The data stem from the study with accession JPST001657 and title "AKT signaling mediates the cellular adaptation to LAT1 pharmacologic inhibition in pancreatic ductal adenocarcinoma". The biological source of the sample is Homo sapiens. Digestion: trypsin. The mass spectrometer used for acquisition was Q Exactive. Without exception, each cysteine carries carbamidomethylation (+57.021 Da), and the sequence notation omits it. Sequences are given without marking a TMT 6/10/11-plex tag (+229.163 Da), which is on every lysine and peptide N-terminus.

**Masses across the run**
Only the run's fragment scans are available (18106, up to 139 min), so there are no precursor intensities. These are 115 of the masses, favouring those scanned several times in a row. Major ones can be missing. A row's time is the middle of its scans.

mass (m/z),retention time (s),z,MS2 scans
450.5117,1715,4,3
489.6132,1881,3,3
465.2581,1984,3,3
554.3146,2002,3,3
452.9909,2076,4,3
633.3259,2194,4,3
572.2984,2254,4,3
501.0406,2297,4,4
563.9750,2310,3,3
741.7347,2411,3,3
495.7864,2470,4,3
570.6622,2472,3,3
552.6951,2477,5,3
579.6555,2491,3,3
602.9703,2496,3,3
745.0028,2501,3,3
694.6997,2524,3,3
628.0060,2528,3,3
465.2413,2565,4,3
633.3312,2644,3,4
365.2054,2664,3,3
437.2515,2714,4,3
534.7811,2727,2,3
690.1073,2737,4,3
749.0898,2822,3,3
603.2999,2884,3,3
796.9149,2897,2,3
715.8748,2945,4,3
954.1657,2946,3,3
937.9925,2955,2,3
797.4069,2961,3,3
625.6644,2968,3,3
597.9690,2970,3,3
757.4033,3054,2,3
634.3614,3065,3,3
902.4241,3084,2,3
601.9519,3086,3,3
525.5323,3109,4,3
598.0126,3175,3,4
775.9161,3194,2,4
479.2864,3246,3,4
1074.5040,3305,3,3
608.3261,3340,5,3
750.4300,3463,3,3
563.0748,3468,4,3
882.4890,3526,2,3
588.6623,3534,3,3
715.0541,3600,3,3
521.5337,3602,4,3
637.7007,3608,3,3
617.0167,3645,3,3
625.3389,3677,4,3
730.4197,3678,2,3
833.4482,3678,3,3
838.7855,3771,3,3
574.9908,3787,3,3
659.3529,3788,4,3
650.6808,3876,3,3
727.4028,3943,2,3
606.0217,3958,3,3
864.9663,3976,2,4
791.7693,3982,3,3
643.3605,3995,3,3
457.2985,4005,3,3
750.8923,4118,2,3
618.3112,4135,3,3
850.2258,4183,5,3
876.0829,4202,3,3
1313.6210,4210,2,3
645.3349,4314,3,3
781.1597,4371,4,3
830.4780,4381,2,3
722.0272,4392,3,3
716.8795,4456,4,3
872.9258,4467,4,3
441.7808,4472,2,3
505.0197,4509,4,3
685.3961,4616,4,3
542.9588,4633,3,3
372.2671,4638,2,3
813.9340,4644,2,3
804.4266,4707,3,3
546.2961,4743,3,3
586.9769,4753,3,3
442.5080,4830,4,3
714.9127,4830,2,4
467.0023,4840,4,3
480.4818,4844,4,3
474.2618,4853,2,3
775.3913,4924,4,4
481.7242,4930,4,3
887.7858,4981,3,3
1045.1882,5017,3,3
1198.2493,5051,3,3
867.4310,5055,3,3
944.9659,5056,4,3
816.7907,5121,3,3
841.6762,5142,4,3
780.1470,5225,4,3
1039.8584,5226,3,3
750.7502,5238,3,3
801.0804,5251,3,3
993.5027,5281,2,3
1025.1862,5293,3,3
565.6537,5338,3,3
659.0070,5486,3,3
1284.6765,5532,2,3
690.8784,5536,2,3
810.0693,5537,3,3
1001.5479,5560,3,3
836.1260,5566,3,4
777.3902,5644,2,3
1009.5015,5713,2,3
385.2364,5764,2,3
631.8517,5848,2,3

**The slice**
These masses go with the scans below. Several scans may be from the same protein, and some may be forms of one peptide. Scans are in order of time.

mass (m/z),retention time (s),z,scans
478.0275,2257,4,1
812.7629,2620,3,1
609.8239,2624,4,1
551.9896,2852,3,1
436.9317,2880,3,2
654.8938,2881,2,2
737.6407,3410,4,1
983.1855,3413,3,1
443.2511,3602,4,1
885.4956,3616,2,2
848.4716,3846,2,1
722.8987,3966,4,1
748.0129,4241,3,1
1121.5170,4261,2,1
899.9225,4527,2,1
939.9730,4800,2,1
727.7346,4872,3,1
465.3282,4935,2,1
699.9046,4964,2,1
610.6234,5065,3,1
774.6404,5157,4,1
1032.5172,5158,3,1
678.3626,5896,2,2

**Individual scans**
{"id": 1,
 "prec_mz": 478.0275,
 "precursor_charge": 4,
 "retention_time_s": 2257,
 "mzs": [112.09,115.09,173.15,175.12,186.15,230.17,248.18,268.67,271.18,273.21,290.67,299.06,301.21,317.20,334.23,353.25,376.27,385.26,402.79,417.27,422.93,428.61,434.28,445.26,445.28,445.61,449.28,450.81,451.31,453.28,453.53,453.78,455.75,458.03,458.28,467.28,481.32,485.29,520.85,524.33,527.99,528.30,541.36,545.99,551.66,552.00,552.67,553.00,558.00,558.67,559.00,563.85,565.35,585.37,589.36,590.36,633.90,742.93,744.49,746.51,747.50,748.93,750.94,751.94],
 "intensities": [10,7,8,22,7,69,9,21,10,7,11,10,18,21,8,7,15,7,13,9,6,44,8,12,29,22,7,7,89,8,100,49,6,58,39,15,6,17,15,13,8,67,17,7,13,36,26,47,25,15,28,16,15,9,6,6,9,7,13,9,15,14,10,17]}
ID: SQT[Phospho]PERPAKK (confidence 0.99)
Ion assignments: 376.27 is y1 | 402.79 is y3(2+) | 451.31 is y4(2+) | 353.25 is y5(3+) | 428.61 is y7(3+) | 317.20 is b1 | 445.26 is b2 | 520.85 is y5-NH3(2+) | 585.37 is y6-NH3(2+) | 633.90 is y7-NH3(2+) | 528.30 is b3-H3PO4 | 455.75 is b6-H3PO4(2+) | 417.27 is a2 | 453.53 is prec-H3PO4(4+) | 112.09 is imm. R-NH3 | 230.17 is whole tag | 453.78 is prec-H3PO4(4+)+i

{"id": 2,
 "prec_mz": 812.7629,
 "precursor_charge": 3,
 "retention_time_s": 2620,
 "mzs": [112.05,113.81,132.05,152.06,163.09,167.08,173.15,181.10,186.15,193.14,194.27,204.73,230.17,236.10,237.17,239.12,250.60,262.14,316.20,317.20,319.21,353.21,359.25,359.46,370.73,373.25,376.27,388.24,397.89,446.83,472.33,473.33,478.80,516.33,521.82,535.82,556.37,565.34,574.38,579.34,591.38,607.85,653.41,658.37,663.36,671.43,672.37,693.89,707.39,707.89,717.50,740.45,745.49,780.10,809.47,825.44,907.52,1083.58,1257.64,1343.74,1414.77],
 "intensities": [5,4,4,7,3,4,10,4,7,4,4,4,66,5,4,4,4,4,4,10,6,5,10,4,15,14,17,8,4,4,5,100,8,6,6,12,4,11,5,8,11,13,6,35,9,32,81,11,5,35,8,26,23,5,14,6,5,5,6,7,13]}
ID: SAKPNNSGEAPSS[Phospho]PTPK (confidence 0.98)
Ion assignments: 376.27 is y1 | 473.33 is y2 | 237.17 is y2(2+) | 574.38 is y3 | 671.43 is y4 | 317.20 is b1 | 388.24 is b2 | 745.49 is b3 | 373.25 is b3(2+) | 478.80 is b5(2+) | 535.82 is b6(2+) | 579.34 is b7(2+) | 607.85 is b8(2+) | 1343.74 is b9 | 672.37 is b9(2+) | 1414.77 is b10 | 707.89 is b10(2+) | 556.37 is y3-H2O | 653.41 is y4-H2O | 740.45 is y5-H3PO4 | 370.73 is y5-H3PO4(2+) | 663.36 is b9-H2O(2+) | 717.50 is a3 | 780.10 is prec-H3PO4(3+) | 230.17 is whole tag

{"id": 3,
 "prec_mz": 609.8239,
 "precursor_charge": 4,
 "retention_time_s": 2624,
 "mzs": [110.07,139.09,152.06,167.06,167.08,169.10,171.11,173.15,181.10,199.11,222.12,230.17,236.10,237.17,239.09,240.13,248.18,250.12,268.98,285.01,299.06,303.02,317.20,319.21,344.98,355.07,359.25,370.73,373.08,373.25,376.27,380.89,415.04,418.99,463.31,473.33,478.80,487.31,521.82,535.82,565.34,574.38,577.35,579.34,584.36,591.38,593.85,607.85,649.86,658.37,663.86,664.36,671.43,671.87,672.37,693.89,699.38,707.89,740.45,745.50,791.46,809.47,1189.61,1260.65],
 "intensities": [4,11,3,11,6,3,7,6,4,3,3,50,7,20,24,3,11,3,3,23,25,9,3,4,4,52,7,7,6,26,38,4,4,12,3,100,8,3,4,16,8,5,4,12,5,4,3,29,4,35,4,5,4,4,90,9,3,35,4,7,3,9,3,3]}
Same neutral mass as scan 2, in a different charge state and at about the same time. Shared peaks include that scan's b8(2+), b9(2+), b10(2+), y1, y2, y2(2+), y3 and y4.
ID: SAKPNNSGEAPSS[Phospho]PTPK (confidence 0.95)
Ion assignments: 376.27 is y1 | 473.33 is y2 | 237.17 is y2(2+) | 574.38 is y3 | 671.43 is y4 | 317.20 is b1 | 745.50 is b3 | 373.25 is b3(2+) | 478.80 is b5(2+) | 535.82 is b6(2+) | 579.34 is b7(2+) | 607.85 is b8(2+) | 672.37 is b9(2+) | 707.89 is b10(2+) | 740.45 is y5-H3PO4 | 370.73 is y5-H3PO4(2+) | 663.86 is b9-NH3(2+) | 169.10 is internal AP | 171.11 is internal PT-CO | 181.10 is internal PT-H2O | 199.11 is internal PT | 230.17 is whole tag | 664.36 is b9-NH3(2+)+i

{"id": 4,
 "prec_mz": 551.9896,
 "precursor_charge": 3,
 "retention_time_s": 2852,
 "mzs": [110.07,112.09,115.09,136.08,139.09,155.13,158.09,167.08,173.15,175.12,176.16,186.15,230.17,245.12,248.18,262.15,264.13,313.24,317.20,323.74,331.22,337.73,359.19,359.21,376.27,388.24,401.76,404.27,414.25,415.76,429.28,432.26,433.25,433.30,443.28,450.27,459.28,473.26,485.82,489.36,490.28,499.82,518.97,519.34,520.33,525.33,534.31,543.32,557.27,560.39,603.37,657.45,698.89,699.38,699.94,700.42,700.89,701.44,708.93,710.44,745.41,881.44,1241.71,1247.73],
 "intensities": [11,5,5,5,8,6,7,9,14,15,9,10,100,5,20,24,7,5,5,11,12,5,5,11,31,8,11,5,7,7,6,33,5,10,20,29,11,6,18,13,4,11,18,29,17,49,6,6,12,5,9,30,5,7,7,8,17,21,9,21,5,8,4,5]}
ID: ENKS[Phospho]PAIK (confidence 0.99)
Ion assignments: 376.27 is y1 | 489.36 is y2 | 560.39 is y3 | 657.45 is y4 | 359.21 is b1 | 473.26 is b2 | 415.76 is b3(2+) | 450.27 is b4-H3PO4(2+) | 534.31 is b6-H3PO4(2+) | 331.22 is a1 | 230.17 is whole tag

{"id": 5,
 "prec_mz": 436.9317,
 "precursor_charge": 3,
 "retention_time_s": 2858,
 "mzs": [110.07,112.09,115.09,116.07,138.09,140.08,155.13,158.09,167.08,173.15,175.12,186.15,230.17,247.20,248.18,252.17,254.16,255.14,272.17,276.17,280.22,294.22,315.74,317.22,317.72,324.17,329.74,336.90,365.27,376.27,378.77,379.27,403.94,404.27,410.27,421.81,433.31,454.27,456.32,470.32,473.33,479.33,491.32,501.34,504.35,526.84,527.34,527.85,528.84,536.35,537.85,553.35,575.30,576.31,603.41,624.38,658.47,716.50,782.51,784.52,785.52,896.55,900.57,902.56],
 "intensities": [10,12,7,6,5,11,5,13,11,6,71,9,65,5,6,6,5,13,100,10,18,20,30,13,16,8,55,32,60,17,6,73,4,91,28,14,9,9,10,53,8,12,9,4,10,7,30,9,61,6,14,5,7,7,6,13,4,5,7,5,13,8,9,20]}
ID: KAVLS[Phospho]PR (confidence 0.99)
Ion assignments: 175.12 is y1 | 272.17 is y2 | 294.22 is b1(2+) | 658.47 is b2 | 329.74 is b2(2+) | 379.27 is b3(2+) | 158.09 is y1-NH3 | 254.16 is y2-H2O | 255.14 is y2-NH3 | 454.27 is y4-H3PO4 | 553.35 is y5-H3PO4 | 624.38 is y6-H3PO4 | 470.32 is b5-H3PO4(2+) | 404.27 is prec-H3PO4(3+) | 112.09 is imm. R-NH3 | 230.17 is whole tag

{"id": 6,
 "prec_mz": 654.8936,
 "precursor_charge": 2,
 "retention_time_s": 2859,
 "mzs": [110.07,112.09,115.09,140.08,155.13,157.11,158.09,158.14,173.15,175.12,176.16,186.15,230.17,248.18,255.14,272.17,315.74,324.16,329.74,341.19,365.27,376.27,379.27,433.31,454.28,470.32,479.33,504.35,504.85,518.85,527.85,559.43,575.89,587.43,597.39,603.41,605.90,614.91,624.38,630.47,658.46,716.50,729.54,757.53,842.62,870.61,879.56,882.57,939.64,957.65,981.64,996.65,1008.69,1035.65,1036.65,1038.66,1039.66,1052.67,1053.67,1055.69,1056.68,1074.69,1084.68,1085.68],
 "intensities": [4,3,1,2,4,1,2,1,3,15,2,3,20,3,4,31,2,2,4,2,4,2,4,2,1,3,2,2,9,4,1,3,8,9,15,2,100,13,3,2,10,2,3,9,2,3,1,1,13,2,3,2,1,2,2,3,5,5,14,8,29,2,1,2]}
The same neutral mass as scan 5, at another charge and at about the same time. Recurring here: that scan's b2, y1 and y2.
ID: KAVLS[Phospho]PR (confidence 0.99)
Ion assignments: 175.12 is y1 | 272.17 is y2 | 587.43 is b1 | 658.46 is b2 | 757.53 is b3 | 870.61 is b4 | 157.11 is y1-H2O | 158.09 is y1-NH3 | 255.14 is y2-NH3 | 341.19 is y3-H3PO4 | 454.28 is y4-H3PO4 | 624.38 is y6-H3PO4 | 939.64 is b5-H3PO4 | 470.32 is b5-H3PO4(2+) | 518.85 is b6-H3PO4(2+) | 559.43 is a1 | 630.47 is a2 | 729.54 is a3 | 842.62 is a4 | 605.90 is prec-H3PO4(2+) | 112.09 is imm. R-NH3 | 230.17 is whole tag

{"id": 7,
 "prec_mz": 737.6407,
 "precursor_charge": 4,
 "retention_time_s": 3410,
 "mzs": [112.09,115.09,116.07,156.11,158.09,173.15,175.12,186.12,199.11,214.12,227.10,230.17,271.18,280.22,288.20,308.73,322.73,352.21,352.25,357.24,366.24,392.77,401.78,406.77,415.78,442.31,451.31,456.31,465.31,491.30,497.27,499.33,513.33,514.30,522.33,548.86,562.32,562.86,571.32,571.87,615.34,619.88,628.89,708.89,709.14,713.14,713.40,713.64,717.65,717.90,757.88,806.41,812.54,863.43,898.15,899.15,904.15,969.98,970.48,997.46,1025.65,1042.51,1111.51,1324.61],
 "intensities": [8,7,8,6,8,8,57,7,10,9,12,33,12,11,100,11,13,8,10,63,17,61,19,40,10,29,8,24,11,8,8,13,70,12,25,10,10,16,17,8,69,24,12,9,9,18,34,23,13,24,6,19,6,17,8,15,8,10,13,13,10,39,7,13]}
ID: KGS[Phospho]VVNVNPTNTRPQSDTPEIR (confidence 0.99)
Ion assignments: 175.12 is y1 | 288.20 is y2 | 514.30 is y4 | 615.34 is y5 | 1042.51 is y9 | 757.88 is y13(2+) | 806.41 is y14(2+) | 863.43 is y15(2+) | 969.98 is y17(2+) | 322.73 is b2(2+) | 562.32 is b6(2+) | 158.09 is y1-NH3 | 271.18 is y2-NH3 | 497.27 is y4-NH3 | 357.24 is b3-H3PO4(2+) | 812.54 is b4-H3PO4 | 406.77 is b4-H3PO4(2+) | 456.31 is b5-H3PO4(2+) | 1025.65 is b6-H3PO4 | 513.33 is b6-H3PO4(2+) | 562.86 is b7-H3PO4(2+) | 619.88 is b8-H3PO4(2+) | 708.89 is b9-NH3(2+) | 713.14 is prec-H3PO4(4+) | 186.12 is internal VN-CO | 199.11 is internal PT | 214.12 is internal VN | 227.10 is internal PE | 112.09 is imm. R-NH3 | 230.17 is whole tag | 713.40 is prec-H3PO4(4+)+i | 713.64 is prec-H3PO4(4+)+2i | 970.48 is y17(2+)+i

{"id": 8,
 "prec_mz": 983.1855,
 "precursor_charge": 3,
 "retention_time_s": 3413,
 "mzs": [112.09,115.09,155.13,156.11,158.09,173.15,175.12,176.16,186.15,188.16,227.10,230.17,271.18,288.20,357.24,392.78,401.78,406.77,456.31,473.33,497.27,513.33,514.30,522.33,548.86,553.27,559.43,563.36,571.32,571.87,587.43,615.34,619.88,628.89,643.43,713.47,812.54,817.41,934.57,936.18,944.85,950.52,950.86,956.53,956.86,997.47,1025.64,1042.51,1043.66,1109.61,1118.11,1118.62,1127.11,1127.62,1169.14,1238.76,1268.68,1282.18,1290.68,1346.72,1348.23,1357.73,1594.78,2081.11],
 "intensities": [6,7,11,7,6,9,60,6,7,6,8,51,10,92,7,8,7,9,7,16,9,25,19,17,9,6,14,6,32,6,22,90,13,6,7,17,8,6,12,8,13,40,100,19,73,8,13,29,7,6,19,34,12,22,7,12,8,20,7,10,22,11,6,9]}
Same neutral mass as scan 7, at another charge and at about the same time. Recurring here: scan 7's y1, y2, y4, y5 and y9.
ID: KGS[Phospho]VVNVNPTNTRPQSDTPEIR (confidence 0.98)
Ion assignments: 175.12 is y1 | 288.20 is y2 | 514.30 is y4 | 615.34 is y5 | 817.41 is y7 | 1042.51 is y9 | 587.43 is b1 | 158.09 is y1-NH3 | 271.18 is y2-NH3 | 497.27 is y4-NH3 | 1594.78 is y14-NH3 | 713.47 is b3-H3PO4 | 357.24 is b3-H3PO4(2+) | 812.54 is b4-H3PO4 | 406.77 is b4-H3PO4(2+) | 456.31 is b5-H3PO4(2+) | 1025.64 is b6-H3PO4 | 513.33 is b6-H3PO4(2+) | 1238.76 is b8-H3PO4 | 619.88 is b8-H3PO4(2+) | 1118.11 is b17-H3PO4(2+) | 559.43 is a1 | 950.52 is prec-H3PO4(3+) | 227.10 is internal PE | 112.09 is imm. R-NH3 | 230.17 is whole tag | 950.86 is prec-H3PO4(3+)+i | 1118.62 is b17-H3PO4(2+)+i

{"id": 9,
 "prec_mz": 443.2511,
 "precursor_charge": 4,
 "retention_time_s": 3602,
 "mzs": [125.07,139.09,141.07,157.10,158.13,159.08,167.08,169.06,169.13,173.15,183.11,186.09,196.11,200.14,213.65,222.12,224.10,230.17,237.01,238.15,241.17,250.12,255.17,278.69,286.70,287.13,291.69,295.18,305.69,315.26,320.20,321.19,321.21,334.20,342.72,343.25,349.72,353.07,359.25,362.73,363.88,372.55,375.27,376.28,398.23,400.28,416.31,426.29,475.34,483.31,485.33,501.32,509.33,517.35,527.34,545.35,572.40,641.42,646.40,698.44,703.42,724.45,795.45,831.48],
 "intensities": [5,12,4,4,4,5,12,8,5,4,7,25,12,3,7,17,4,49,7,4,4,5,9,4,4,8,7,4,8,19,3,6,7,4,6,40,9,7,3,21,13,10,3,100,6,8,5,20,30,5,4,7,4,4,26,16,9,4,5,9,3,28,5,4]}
ID: LTTTGQVTS[Phospho]PVK (confidence 0.95)
Ion assignments: 376.28 is y1 | 475.34 is y2 | 572.40 is y3 | 286.70 is y3(2+) | 343.25 is b1 | 545.35 is b3 | 646.40 is b4 | 703.42 is b5 | 831.48 is b6 | 359.25 is y1-NH3 | 641.42 is y4-H3PO4 | 321.21 is y4-H3PO4(2+) | 426.29 is b2-H2O | 527.34 is b3-H2O | 315.26 is a1 | 416.31 is a2 | 517.35 is a3 | 141.07 is internal TG-H2O | 159.08 is internal TG | 186.09 is internal GQ | 287.13 is internal TGQ | 230.17 is whole tag

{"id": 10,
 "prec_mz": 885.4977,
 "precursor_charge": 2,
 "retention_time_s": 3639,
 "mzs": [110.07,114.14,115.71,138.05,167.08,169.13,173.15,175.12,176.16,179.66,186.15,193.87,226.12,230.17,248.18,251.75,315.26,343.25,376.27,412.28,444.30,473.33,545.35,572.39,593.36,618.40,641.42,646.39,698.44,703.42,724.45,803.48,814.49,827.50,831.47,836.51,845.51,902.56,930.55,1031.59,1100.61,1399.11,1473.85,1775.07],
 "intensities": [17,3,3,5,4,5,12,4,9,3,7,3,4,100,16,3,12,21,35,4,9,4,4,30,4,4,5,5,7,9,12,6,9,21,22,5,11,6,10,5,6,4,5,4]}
Same neutral mass as scan 9, in a different charge state. The peaks in common include scan 9's b1, b3, b4, b5, b6, y1 and y3.
ID: LTTTGQVTS[Phospho]PVK (confidence 0.99)
Ion assignments: 376.27 is y1 | 572.39 is y3 | 343.25 is b1 | 444.30 is b2 | 545.35 is b3 | 646.39 is b4 | 703.42 is b5 | 831.47 is b6 | 930.55 is b7 | 1031.59 is b8 | 641.42 is y4-H3PO4 | 1100.61 is b9-H3PO4 | 315.26 is a1 | 618.40 is a4 | 803.48 is a6 | 836.51 is prec-H3PO4(2+) | 230.17 is whole tag

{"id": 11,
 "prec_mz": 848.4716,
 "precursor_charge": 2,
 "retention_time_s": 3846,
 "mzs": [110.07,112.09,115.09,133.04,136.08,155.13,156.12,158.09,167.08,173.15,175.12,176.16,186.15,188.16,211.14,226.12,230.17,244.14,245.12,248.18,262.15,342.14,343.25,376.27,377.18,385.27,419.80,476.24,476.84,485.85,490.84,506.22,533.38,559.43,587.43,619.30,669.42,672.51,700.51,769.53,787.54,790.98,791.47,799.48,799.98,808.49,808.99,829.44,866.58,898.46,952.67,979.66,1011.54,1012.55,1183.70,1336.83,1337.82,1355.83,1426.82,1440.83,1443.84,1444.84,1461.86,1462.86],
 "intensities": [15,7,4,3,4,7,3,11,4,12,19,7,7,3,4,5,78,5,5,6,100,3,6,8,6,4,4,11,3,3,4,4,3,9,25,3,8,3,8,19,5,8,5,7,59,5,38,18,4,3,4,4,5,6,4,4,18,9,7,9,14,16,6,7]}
ID: KLS[Phospho]PIIEDSR (confidence 0.90)
Ion assignments: 175.12 is y1 | 262.15 is y2 | 377.18 is y3 | 506.22 is y4 | 619.30 is y5 | 829.44 is y7 | 587.43 is b1 | 700.51 is b2 | 158.09 is y1-NH3 | 244.14 is y2-H2O | 245.12 is y2-NH3 | 898.46 is y8-H3PO4 | 1011.54 is y9-H3PO4 | 769.53 is b3-H3PO4 | 866.58 is b4-H3PO4 | 979.66 is b5-H3PO4 | 1336.83 is b8-H3PO4 | 559.43 is a1 | 672.51 is a2 | 799.48 is prec-H3PO4(2+) | 112.09 is imm. R-NH3 | 230.17 is whole tag | 1012.55 is y9-H3PO4+i

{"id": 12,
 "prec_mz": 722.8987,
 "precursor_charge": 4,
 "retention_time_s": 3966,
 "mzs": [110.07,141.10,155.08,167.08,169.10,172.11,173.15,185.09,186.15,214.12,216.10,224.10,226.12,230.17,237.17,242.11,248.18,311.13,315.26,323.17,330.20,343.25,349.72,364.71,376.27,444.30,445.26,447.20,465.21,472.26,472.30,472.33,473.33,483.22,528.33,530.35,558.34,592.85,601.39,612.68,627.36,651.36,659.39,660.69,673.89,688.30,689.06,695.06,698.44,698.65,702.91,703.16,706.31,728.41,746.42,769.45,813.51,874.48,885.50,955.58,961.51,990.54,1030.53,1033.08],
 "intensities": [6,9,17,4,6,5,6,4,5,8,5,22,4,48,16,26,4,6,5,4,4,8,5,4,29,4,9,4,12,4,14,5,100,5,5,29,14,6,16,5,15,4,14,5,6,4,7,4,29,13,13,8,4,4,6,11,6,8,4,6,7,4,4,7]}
ID: LEPKEES[Phospho]PTRIN[Deamidated]GSIPAGPK (confidence 0.90)
Ion assignments: 376.27 is y1 | 473.33 is y2 | 237.17 is y2(2+) | 530.35 is y3 | 601.39 is y4 | 698.44 is y5 | 349.72 is y5(2+) | 955.58 is y8 | 769.45 is y13(2+) | 343.25 is b1 | 472.30 is b2 | 528.33 is b5(2+) | 592.85 is b6(2+) | 627.36 is b7-H3PO4(2+) | 990.54 is b14-H3PO4(2+) | 1030.53 is b14-H2O(2+) | 315.26 is a1 | 444.30 is a2 | 141.10 is internal PA-CO | 155.08 is internal GP | 169.10 is internal PA | 226.12 is internal PAG | 323.17 is internal PAGP | 230.17 is whole tag

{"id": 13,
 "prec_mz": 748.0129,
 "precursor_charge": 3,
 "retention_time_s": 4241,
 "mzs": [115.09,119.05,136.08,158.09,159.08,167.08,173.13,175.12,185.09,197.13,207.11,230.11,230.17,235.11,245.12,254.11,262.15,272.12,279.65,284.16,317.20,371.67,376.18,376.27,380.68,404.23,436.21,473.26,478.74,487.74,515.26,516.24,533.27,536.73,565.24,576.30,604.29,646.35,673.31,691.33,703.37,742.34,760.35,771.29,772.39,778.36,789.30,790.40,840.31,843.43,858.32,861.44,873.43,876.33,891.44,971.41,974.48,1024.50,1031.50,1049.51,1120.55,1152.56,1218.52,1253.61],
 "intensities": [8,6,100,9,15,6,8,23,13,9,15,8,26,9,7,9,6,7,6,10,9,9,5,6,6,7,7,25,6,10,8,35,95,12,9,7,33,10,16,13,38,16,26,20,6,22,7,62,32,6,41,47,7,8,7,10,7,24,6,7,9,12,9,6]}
ID: SSS[Phospho]MSSLTGAYASGIPSSSR (confidence 0.95); else SS[Phospho]SMSSLTGAYASGIPSSSR (confidence 0.05)
The peaks do not settle the modification site.
Ion assignments for the first candidate: 175.12 is y1 | 262.15 is y2 | 436.21 is y4 | 533.27 is y5 | 646.35 is y6 | 703.37 is y7 | 790.40 is y8 | 861.44 is y9 | 1024.50 is y10 | 1152.56 is y12 | 1253.61 is y13 | 317.20 is b1 | 404.23 is b2 | 789.30 is b5 | 876.33 is b6 | 1218.52 is b10 | 158.09 is y1-NH3 | 245.12 is y2-NH3 | 515.26 is y5-H2O | 516.24 is y5-NH3 | 772.39 is y8-H2O | 843.43 is y9-H2O | 473.26 is b3-H3PO4 | 604.29 is b4-H3PO4 | 691.33 is b5-H3PO4 | 771.29 is b5-H2O | 778.36 is b6-H3PO4 | 858.32 is b6-H2O | 891.44 is b7-H3PO4 | 971.41 is b7-H2O | 1049.51 is b9-H3PO4 | 1120.55 is b10-H3PO4 | 742.34 is prec-NH3(3+) | 159.08 is internal TG | 167.08 is internal PS-H2O | 185.09 is internal PS | 207.11 is internal AY-CO | 230.11 is internal TGA | 235.11 is internal AY | 254.11 is internal PSS-H2O | 272.12 is internal PSS | 136.08 is imm. Y | 230.17 is whole tag

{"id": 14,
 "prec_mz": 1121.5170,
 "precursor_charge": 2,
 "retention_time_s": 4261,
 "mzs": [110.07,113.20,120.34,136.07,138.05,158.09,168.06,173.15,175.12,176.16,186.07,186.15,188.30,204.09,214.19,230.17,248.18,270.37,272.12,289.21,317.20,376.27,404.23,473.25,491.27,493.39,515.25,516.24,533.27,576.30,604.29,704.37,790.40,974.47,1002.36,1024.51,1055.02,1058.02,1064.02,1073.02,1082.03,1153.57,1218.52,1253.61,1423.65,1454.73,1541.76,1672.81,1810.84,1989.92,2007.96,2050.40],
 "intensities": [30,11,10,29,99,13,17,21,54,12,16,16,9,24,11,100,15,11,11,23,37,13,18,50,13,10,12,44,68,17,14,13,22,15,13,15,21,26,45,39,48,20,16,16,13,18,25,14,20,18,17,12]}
The same neutral mass as scan 13, in a different charge state and at about the same time. A modification may sit on another residue here, which would move the fragments between the two sites. Shared peaks include scan 13's b1, b2, b10, y1, y5, y8, y10 and y13.
ID: SSSMS[Phospho]SLTGAYASGIPSSSR (confidence 0.50); else SSSMSS[Phospho]LTGAYASGIPSSSR (confidence 0.25); else SSS[Phospho]MSSLTGAYASGIPSSSR (confidence 0.10)
The peaks do not settle the modification site.
Ion assignments for the first candidate: 175.12 is y1 | 533.27 is y5 | 790.40 is y8 | 1024.51 is y10 | 1253.61 is y13 | 317.20 is b1 | 404.23 is b2 | 491.27 is b3 | 1218.52 is b10 | 158.09 is y1-NH3 | 515.25 is y5-H2O | 516.24 is y5-NH3 | 473.25 is b3-H2O | 604.29 is b4-H2O | 289.21 is a1 | 272.12 is internal PSS | 136.07 is imm. Y | 230.17 is whole tag

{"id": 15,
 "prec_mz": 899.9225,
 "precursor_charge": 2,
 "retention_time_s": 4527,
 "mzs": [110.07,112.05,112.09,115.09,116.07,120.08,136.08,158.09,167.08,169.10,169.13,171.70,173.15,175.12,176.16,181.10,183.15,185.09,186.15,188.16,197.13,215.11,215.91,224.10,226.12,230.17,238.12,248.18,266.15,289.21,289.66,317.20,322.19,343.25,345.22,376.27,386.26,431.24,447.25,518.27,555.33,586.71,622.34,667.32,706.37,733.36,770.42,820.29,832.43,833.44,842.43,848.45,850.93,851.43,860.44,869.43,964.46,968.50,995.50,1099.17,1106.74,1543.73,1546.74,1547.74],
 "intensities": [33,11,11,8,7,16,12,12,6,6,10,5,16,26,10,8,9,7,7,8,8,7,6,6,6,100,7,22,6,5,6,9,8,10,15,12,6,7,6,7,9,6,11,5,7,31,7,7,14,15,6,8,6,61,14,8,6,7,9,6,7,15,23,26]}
ID: SGGSSQVYFMT[Phospho]LGR (confidence 0.99)
Ion assignments: 175.12 is y1 | 345.22 is y3 | 317.20 is b1 | 431.24 is b3 | 518.27 is b4 | 733.36 is b6 | 832.43 is b7 | 995.50 is b8 | 158.09 is y1-NH3 | 215.11 is y2-NH3 | 706.37 is y6-H3PO4 | 869.43 is y7-H3PO4 | 968.50 is y8-H3PO4 | 289.21 is a1 | 850.93 is prec-H3PO4(2+) | 112.09 is imm. R-NH3 | 120.08 is imm. F | 136.08 is imm. Y | 230.17 is whole tag | 833.44 is b7+i

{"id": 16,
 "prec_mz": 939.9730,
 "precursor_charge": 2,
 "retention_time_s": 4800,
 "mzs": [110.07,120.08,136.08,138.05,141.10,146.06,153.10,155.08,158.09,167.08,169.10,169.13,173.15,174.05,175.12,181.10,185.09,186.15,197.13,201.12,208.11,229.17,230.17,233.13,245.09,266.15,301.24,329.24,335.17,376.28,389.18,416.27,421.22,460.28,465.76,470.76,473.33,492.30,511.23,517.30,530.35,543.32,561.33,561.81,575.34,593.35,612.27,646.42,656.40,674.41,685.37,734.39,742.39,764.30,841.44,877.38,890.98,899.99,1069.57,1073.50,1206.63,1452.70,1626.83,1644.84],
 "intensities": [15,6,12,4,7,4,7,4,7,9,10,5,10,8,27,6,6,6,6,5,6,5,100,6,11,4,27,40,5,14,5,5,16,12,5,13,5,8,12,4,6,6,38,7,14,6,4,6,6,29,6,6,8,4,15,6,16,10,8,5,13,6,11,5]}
ID: unidentified

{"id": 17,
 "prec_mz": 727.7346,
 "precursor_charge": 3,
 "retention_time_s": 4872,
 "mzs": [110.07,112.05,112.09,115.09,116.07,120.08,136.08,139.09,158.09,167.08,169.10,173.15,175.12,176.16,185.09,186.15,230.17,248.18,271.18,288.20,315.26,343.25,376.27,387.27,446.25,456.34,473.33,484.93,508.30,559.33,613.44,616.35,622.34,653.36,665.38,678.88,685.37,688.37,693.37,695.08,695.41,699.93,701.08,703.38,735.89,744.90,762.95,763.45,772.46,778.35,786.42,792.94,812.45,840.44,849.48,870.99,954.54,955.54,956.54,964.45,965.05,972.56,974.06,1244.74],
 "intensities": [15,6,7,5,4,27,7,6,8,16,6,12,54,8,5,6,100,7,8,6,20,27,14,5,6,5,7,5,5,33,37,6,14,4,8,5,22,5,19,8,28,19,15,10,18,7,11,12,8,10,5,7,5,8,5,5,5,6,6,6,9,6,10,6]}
ID: ITDGS[Phospho]PSKEDLLVLR (confidence 0.90); else ITDGSPS[Phospho]KEDLLVLR (confidence 0.05)
The peaks do not settle the modification site.
Ion assignments for the first candidate: 175.12 is y1 | 288.20 is y2 | 387.27 is y3 | 613.44 is y5 | 699.93 is y10(2+) | 343.25 is b1 | 559.33 is b3 | 616.35 is b4 | 158.09 is y1-NH3 | 271.18 is y2-NH3 | 762.95 is y12-H3PO4(2+) | 870.99 is y14-H3PO4(2+) | 685.37 is b5-H3PO4 | 735.89 is b10-H3PO4(2+) | 315.26 is a1 | 695.08 is prec-H3PO4(3+) | 786.42 is internal PSKED | 112.09 is imm. R-NH3 | 230.17 is whole tag | 763.45 is y12-H3PO4(2+)+i

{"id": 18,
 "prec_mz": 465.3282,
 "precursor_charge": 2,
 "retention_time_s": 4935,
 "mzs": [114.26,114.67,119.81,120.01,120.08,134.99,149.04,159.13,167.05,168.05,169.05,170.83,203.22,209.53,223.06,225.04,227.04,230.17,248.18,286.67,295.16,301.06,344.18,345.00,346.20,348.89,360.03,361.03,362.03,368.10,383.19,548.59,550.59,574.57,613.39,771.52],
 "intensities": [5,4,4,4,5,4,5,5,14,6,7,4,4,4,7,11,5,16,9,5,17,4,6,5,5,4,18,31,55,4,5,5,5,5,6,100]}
ID: unidentified

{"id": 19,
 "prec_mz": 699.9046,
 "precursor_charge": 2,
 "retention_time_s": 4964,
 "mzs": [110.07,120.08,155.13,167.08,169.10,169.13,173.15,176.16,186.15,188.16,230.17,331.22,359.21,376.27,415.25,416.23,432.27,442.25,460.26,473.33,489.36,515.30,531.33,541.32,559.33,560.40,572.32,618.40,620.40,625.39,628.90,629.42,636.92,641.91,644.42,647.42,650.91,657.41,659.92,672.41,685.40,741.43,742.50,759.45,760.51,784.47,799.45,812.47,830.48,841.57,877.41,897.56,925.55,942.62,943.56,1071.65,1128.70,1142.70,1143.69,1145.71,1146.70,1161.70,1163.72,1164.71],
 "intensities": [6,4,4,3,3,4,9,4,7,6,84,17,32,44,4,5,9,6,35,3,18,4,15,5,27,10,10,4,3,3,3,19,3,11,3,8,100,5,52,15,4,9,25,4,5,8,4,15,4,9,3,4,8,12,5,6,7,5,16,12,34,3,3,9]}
ID: ETVLS[Phospho]ALK (confidence 0.99)
Ion assignments: 376.27 is y1 | 489.36 is y2 | 560.40 is y3 | 359.21 is b1 | 460.26 is b2 | 559.33 is b3 | 672.41 is b4 | 629.42 is y4-H3PO4 | 742.50 is y5-H3PO4 | 841.57 is y6-H3PO4 | 942.62 is y7-H3PO4 | 442.25 is b2-H2O | 541.32 is b3-H2O | 741.43 is b5-H3PO4 | 812.47 is b6-H3PO4 | 925.55 is b7-H3PO4 | 331.22 is a1 | 432.27 is a2 | 531.33 is a3 | 644.42 is a4 | 650.91 is prec-H3PO4(2+) | 230.17 is whole tag

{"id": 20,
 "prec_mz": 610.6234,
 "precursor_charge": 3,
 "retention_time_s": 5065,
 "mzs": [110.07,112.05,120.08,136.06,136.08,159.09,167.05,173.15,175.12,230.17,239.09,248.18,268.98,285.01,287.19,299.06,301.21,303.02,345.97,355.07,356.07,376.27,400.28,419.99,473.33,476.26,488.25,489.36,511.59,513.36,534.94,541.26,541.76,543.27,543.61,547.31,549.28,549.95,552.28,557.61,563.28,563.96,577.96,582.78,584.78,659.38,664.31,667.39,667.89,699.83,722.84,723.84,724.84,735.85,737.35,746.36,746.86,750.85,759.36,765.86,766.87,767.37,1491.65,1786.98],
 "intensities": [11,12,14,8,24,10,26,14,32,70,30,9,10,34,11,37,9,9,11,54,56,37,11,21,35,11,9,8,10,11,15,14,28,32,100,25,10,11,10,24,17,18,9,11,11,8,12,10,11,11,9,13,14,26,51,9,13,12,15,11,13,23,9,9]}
ID: no peptide assigned

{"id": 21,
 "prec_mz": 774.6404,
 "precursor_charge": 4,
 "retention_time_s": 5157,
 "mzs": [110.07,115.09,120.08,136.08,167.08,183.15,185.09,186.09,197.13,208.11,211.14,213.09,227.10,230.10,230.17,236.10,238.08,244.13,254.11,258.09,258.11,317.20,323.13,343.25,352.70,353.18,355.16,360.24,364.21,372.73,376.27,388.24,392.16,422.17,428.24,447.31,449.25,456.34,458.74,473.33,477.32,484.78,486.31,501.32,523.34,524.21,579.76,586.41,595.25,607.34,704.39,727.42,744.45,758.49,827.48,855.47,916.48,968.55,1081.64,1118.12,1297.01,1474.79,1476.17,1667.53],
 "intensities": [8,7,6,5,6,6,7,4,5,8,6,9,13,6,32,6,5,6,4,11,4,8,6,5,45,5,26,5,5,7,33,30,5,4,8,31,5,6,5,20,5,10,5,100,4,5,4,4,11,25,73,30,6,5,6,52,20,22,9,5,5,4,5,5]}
ID: SAIPEQIISSTLSS[Phospho]PSSNAPDPCAK (confidence 0.40); else SAIPEQIISS[Phospho]TLSSPSSNAPDPCAK (confidence 0.10); else SAIPEQIIS[Phospho]STLSSPSSNAPDPCAK (confidence 0.10); else SAIPEQIISSTLS[Phospho]SPSSNAPDPCAK (confidence 0.10)
The peaks do not settle the modification site.
Ion assignments for the first candidate: 376.27 is y1 | 447.31 is y2 | 607.34 is y3 | 704.39 is y4 | 352.70 is y4(2+) | 916.48 is y6 | 458.74 is y6(2+) | 317.20 is b1 | 388.24 is b2 | 501.32 is b3 | 727.42 is b5 | 855.47 is b6 | 968.55 is b7 | 1081.64 is b8 | 360.24 is a2 | 473.33 is a3 | 827.48 is a6 | 167.08 is internal PS-H2O | 183.15 is internal IP-CO | 185.09 is internal PS | 186.09 is internal NA | 211.14 is internal IP | 213.09 is internal PD | 227.10 is internal PE | 230.10 is internal PC-CO | 258.09 is internal PC | 258.11 is internal EQ | 355.16 is internal PEQ | 230.17 is whole tag

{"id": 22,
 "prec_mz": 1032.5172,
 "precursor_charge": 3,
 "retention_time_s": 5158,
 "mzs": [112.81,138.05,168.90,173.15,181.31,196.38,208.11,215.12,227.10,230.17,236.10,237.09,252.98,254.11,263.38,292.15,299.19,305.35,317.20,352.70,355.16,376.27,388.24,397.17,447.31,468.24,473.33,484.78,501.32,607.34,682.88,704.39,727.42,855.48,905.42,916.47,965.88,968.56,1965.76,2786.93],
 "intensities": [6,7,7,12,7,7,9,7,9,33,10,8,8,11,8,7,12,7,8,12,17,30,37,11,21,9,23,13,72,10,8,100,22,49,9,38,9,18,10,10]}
ID: SAIPEQIISSTLSS[Phospho]PSSNAPDPCAK (confidence 0.25); else SAIPEQIIS[Phospho]STLSSPSSNAPDPCAK (confidence 0.25); else SAIPEQIISS[Phospho]TLSSPSSNAPDPCAK (confidence 0.10); else SAIPEQIISST[Phospho]LSSPSSNAPDPCAK (confidence 0.05)
The peaks do not settle the modification site.
Ion assignments for the first candidate: 376.27 is y1 | 447.31 is y2 | 607.34 is y3 | 704.39 is y4 | 352.70 is y4(2+) | 916.47 is y6 | 317.20 is b1 | 388.24 is b2 | 501.32 is b3 | 727.42 is b5 | 855.48 is b6 | 968.56 is b7 | 473.33 is a3 | 227.10 is internal PE | 355.16 is internal PEQ | 468.24 is internal IPEQ | 230.17 is whole tag

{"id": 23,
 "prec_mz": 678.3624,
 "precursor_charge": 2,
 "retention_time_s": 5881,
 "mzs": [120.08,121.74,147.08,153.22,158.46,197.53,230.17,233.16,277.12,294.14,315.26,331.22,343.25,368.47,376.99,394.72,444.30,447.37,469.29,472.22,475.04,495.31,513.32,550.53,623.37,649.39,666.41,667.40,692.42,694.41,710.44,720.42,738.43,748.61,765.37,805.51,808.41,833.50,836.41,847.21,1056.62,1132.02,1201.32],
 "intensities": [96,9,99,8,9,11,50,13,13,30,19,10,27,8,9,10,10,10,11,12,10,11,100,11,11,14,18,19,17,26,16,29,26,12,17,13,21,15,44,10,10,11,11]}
ID: LTS[Phospho]PGALLFQ (confidence 0.99)
Ion assignments: 147.08 is y1 | 294.14 is y2 | 343.25 is b1 | 444.30 is b2 | 765.37 is b5 | 836.41 is b6 | 277.12 is y2-NH3 | 513.32 is b3-H3PO4 | 667.40 is b5-H3PO4 | 738.43 is b6-H3PO4 | 315.26 is a1 | 808.41 is a6 | 120.08 is imm. F | 230.17 is whole tag

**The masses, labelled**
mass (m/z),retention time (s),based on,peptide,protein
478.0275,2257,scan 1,SQT[Phospho]PERPAKK,POM121 (or a close relative)
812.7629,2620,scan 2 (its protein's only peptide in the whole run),SAKPNNSGEAPSS[Phospho]PTPK,LIG3 (rests on one peptide)
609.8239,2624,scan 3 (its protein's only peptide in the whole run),SAKPNNSGEAPSS[Phospho]PTPK,LIG3 (rests on one peptide)
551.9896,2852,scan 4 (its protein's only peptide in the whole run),ENKS[Phospho]PAIK,YES1 (rests on one peptide)
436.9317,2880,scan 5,KAVLS[Phospho]PR,POM121 (or a close relative)
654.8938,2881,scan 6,KAVLS[Phospho]PR,POM121 (or a close relative)
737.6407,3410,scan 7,KGS[Phospho]VVNVNPTNTRPQSDTPEIR,MAP4K4
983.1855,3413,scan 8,KGS[Phospho]VVNVNPTNTRPQSDTPEIR,MAP4K4
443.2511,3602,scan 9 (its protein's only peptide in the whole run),LTTTGQVTS[Phospho]PVK,LIG3 (rests on one peptide)
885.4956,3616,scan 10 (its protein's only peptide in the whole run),LTTTGQVTS[Phospho]PVK,LIG3 (rests on one peptide)
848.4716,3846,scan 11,KLS[Phospho]PIIEDSR,BUB1B
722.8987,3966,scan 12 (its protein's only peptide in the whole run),LEPKEES[Phospho]PTRIN[Deamidated]GSIPAGPK,SIRT6 (rests on one peptide)
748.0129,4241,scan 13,SSS[Phospho]MSSLTGAYASGIPSSSR (site uncertain),POM121
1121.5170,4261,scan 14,SSSMS[Phospho]SLTGAYASGIPSSSR (site uncertain),POM121
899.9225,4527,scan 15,SGGSSQVYFMT[Phospho]LGR,MAP4K4
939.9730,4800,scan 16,no label,-
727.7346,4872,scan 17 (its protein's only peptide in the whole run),ITDGS[Phospho]PSKEDLLVLR (site uncertain),STAG1 (rests on one peptide)
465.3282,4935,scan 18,no label,-
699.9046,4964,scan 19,ETVLS[Phospho]ALK,POM121 (or a close relative)
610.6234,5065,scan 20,no label,-
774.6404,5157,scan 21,SAIPEQIISSTLSS[Phospho]PSSNAPDPCAK (only a guess),"POM121 (or a close relative), if the peptide is right"
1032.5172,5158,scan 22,SAIPEQIISSTLSS[Phospho]PSSNAPDPCAK (only a guess),"POM121 (or a close relative), if the peptide is right"
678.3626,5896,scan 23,LTS[Phospho]PGALLFQ,BUB1B

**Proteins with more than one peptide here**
- Scans 1, 5, 6, 13, 14 and 19: 4 peptides of Nuclear envelope pore membrane protein POM 121 (POM121, Q96HA1). These scans cover residues 256-262, 310-317, 391-410 and 445-454 of its 1249 residues. 3 of the peptides could also come from a close relative. Scans 21 and 22 may belong here too.
- Scans 2, 3, 9 and 10: 2 peptides of DNA ligase 3 (LIG3, P49916). These scans cover residues 202-213 and 230-246 of its 1009 residues.
- Scans 7, 8 and 15: 2 peptides of Mitogen-activated protein kinase kinase kinase kinase 4 (MAP4K4, O95819). These scans cover residues 898-919 and 1220-1233 of its 1239 residues.
- Scans 11 and 23: 2 peptides of Mitotic checkpoint serine/threonine-protein kinase BUB1 beta (BUB1B, O60566). These scans cover residues 668-677 and 1041-1050 of its 1050 residues.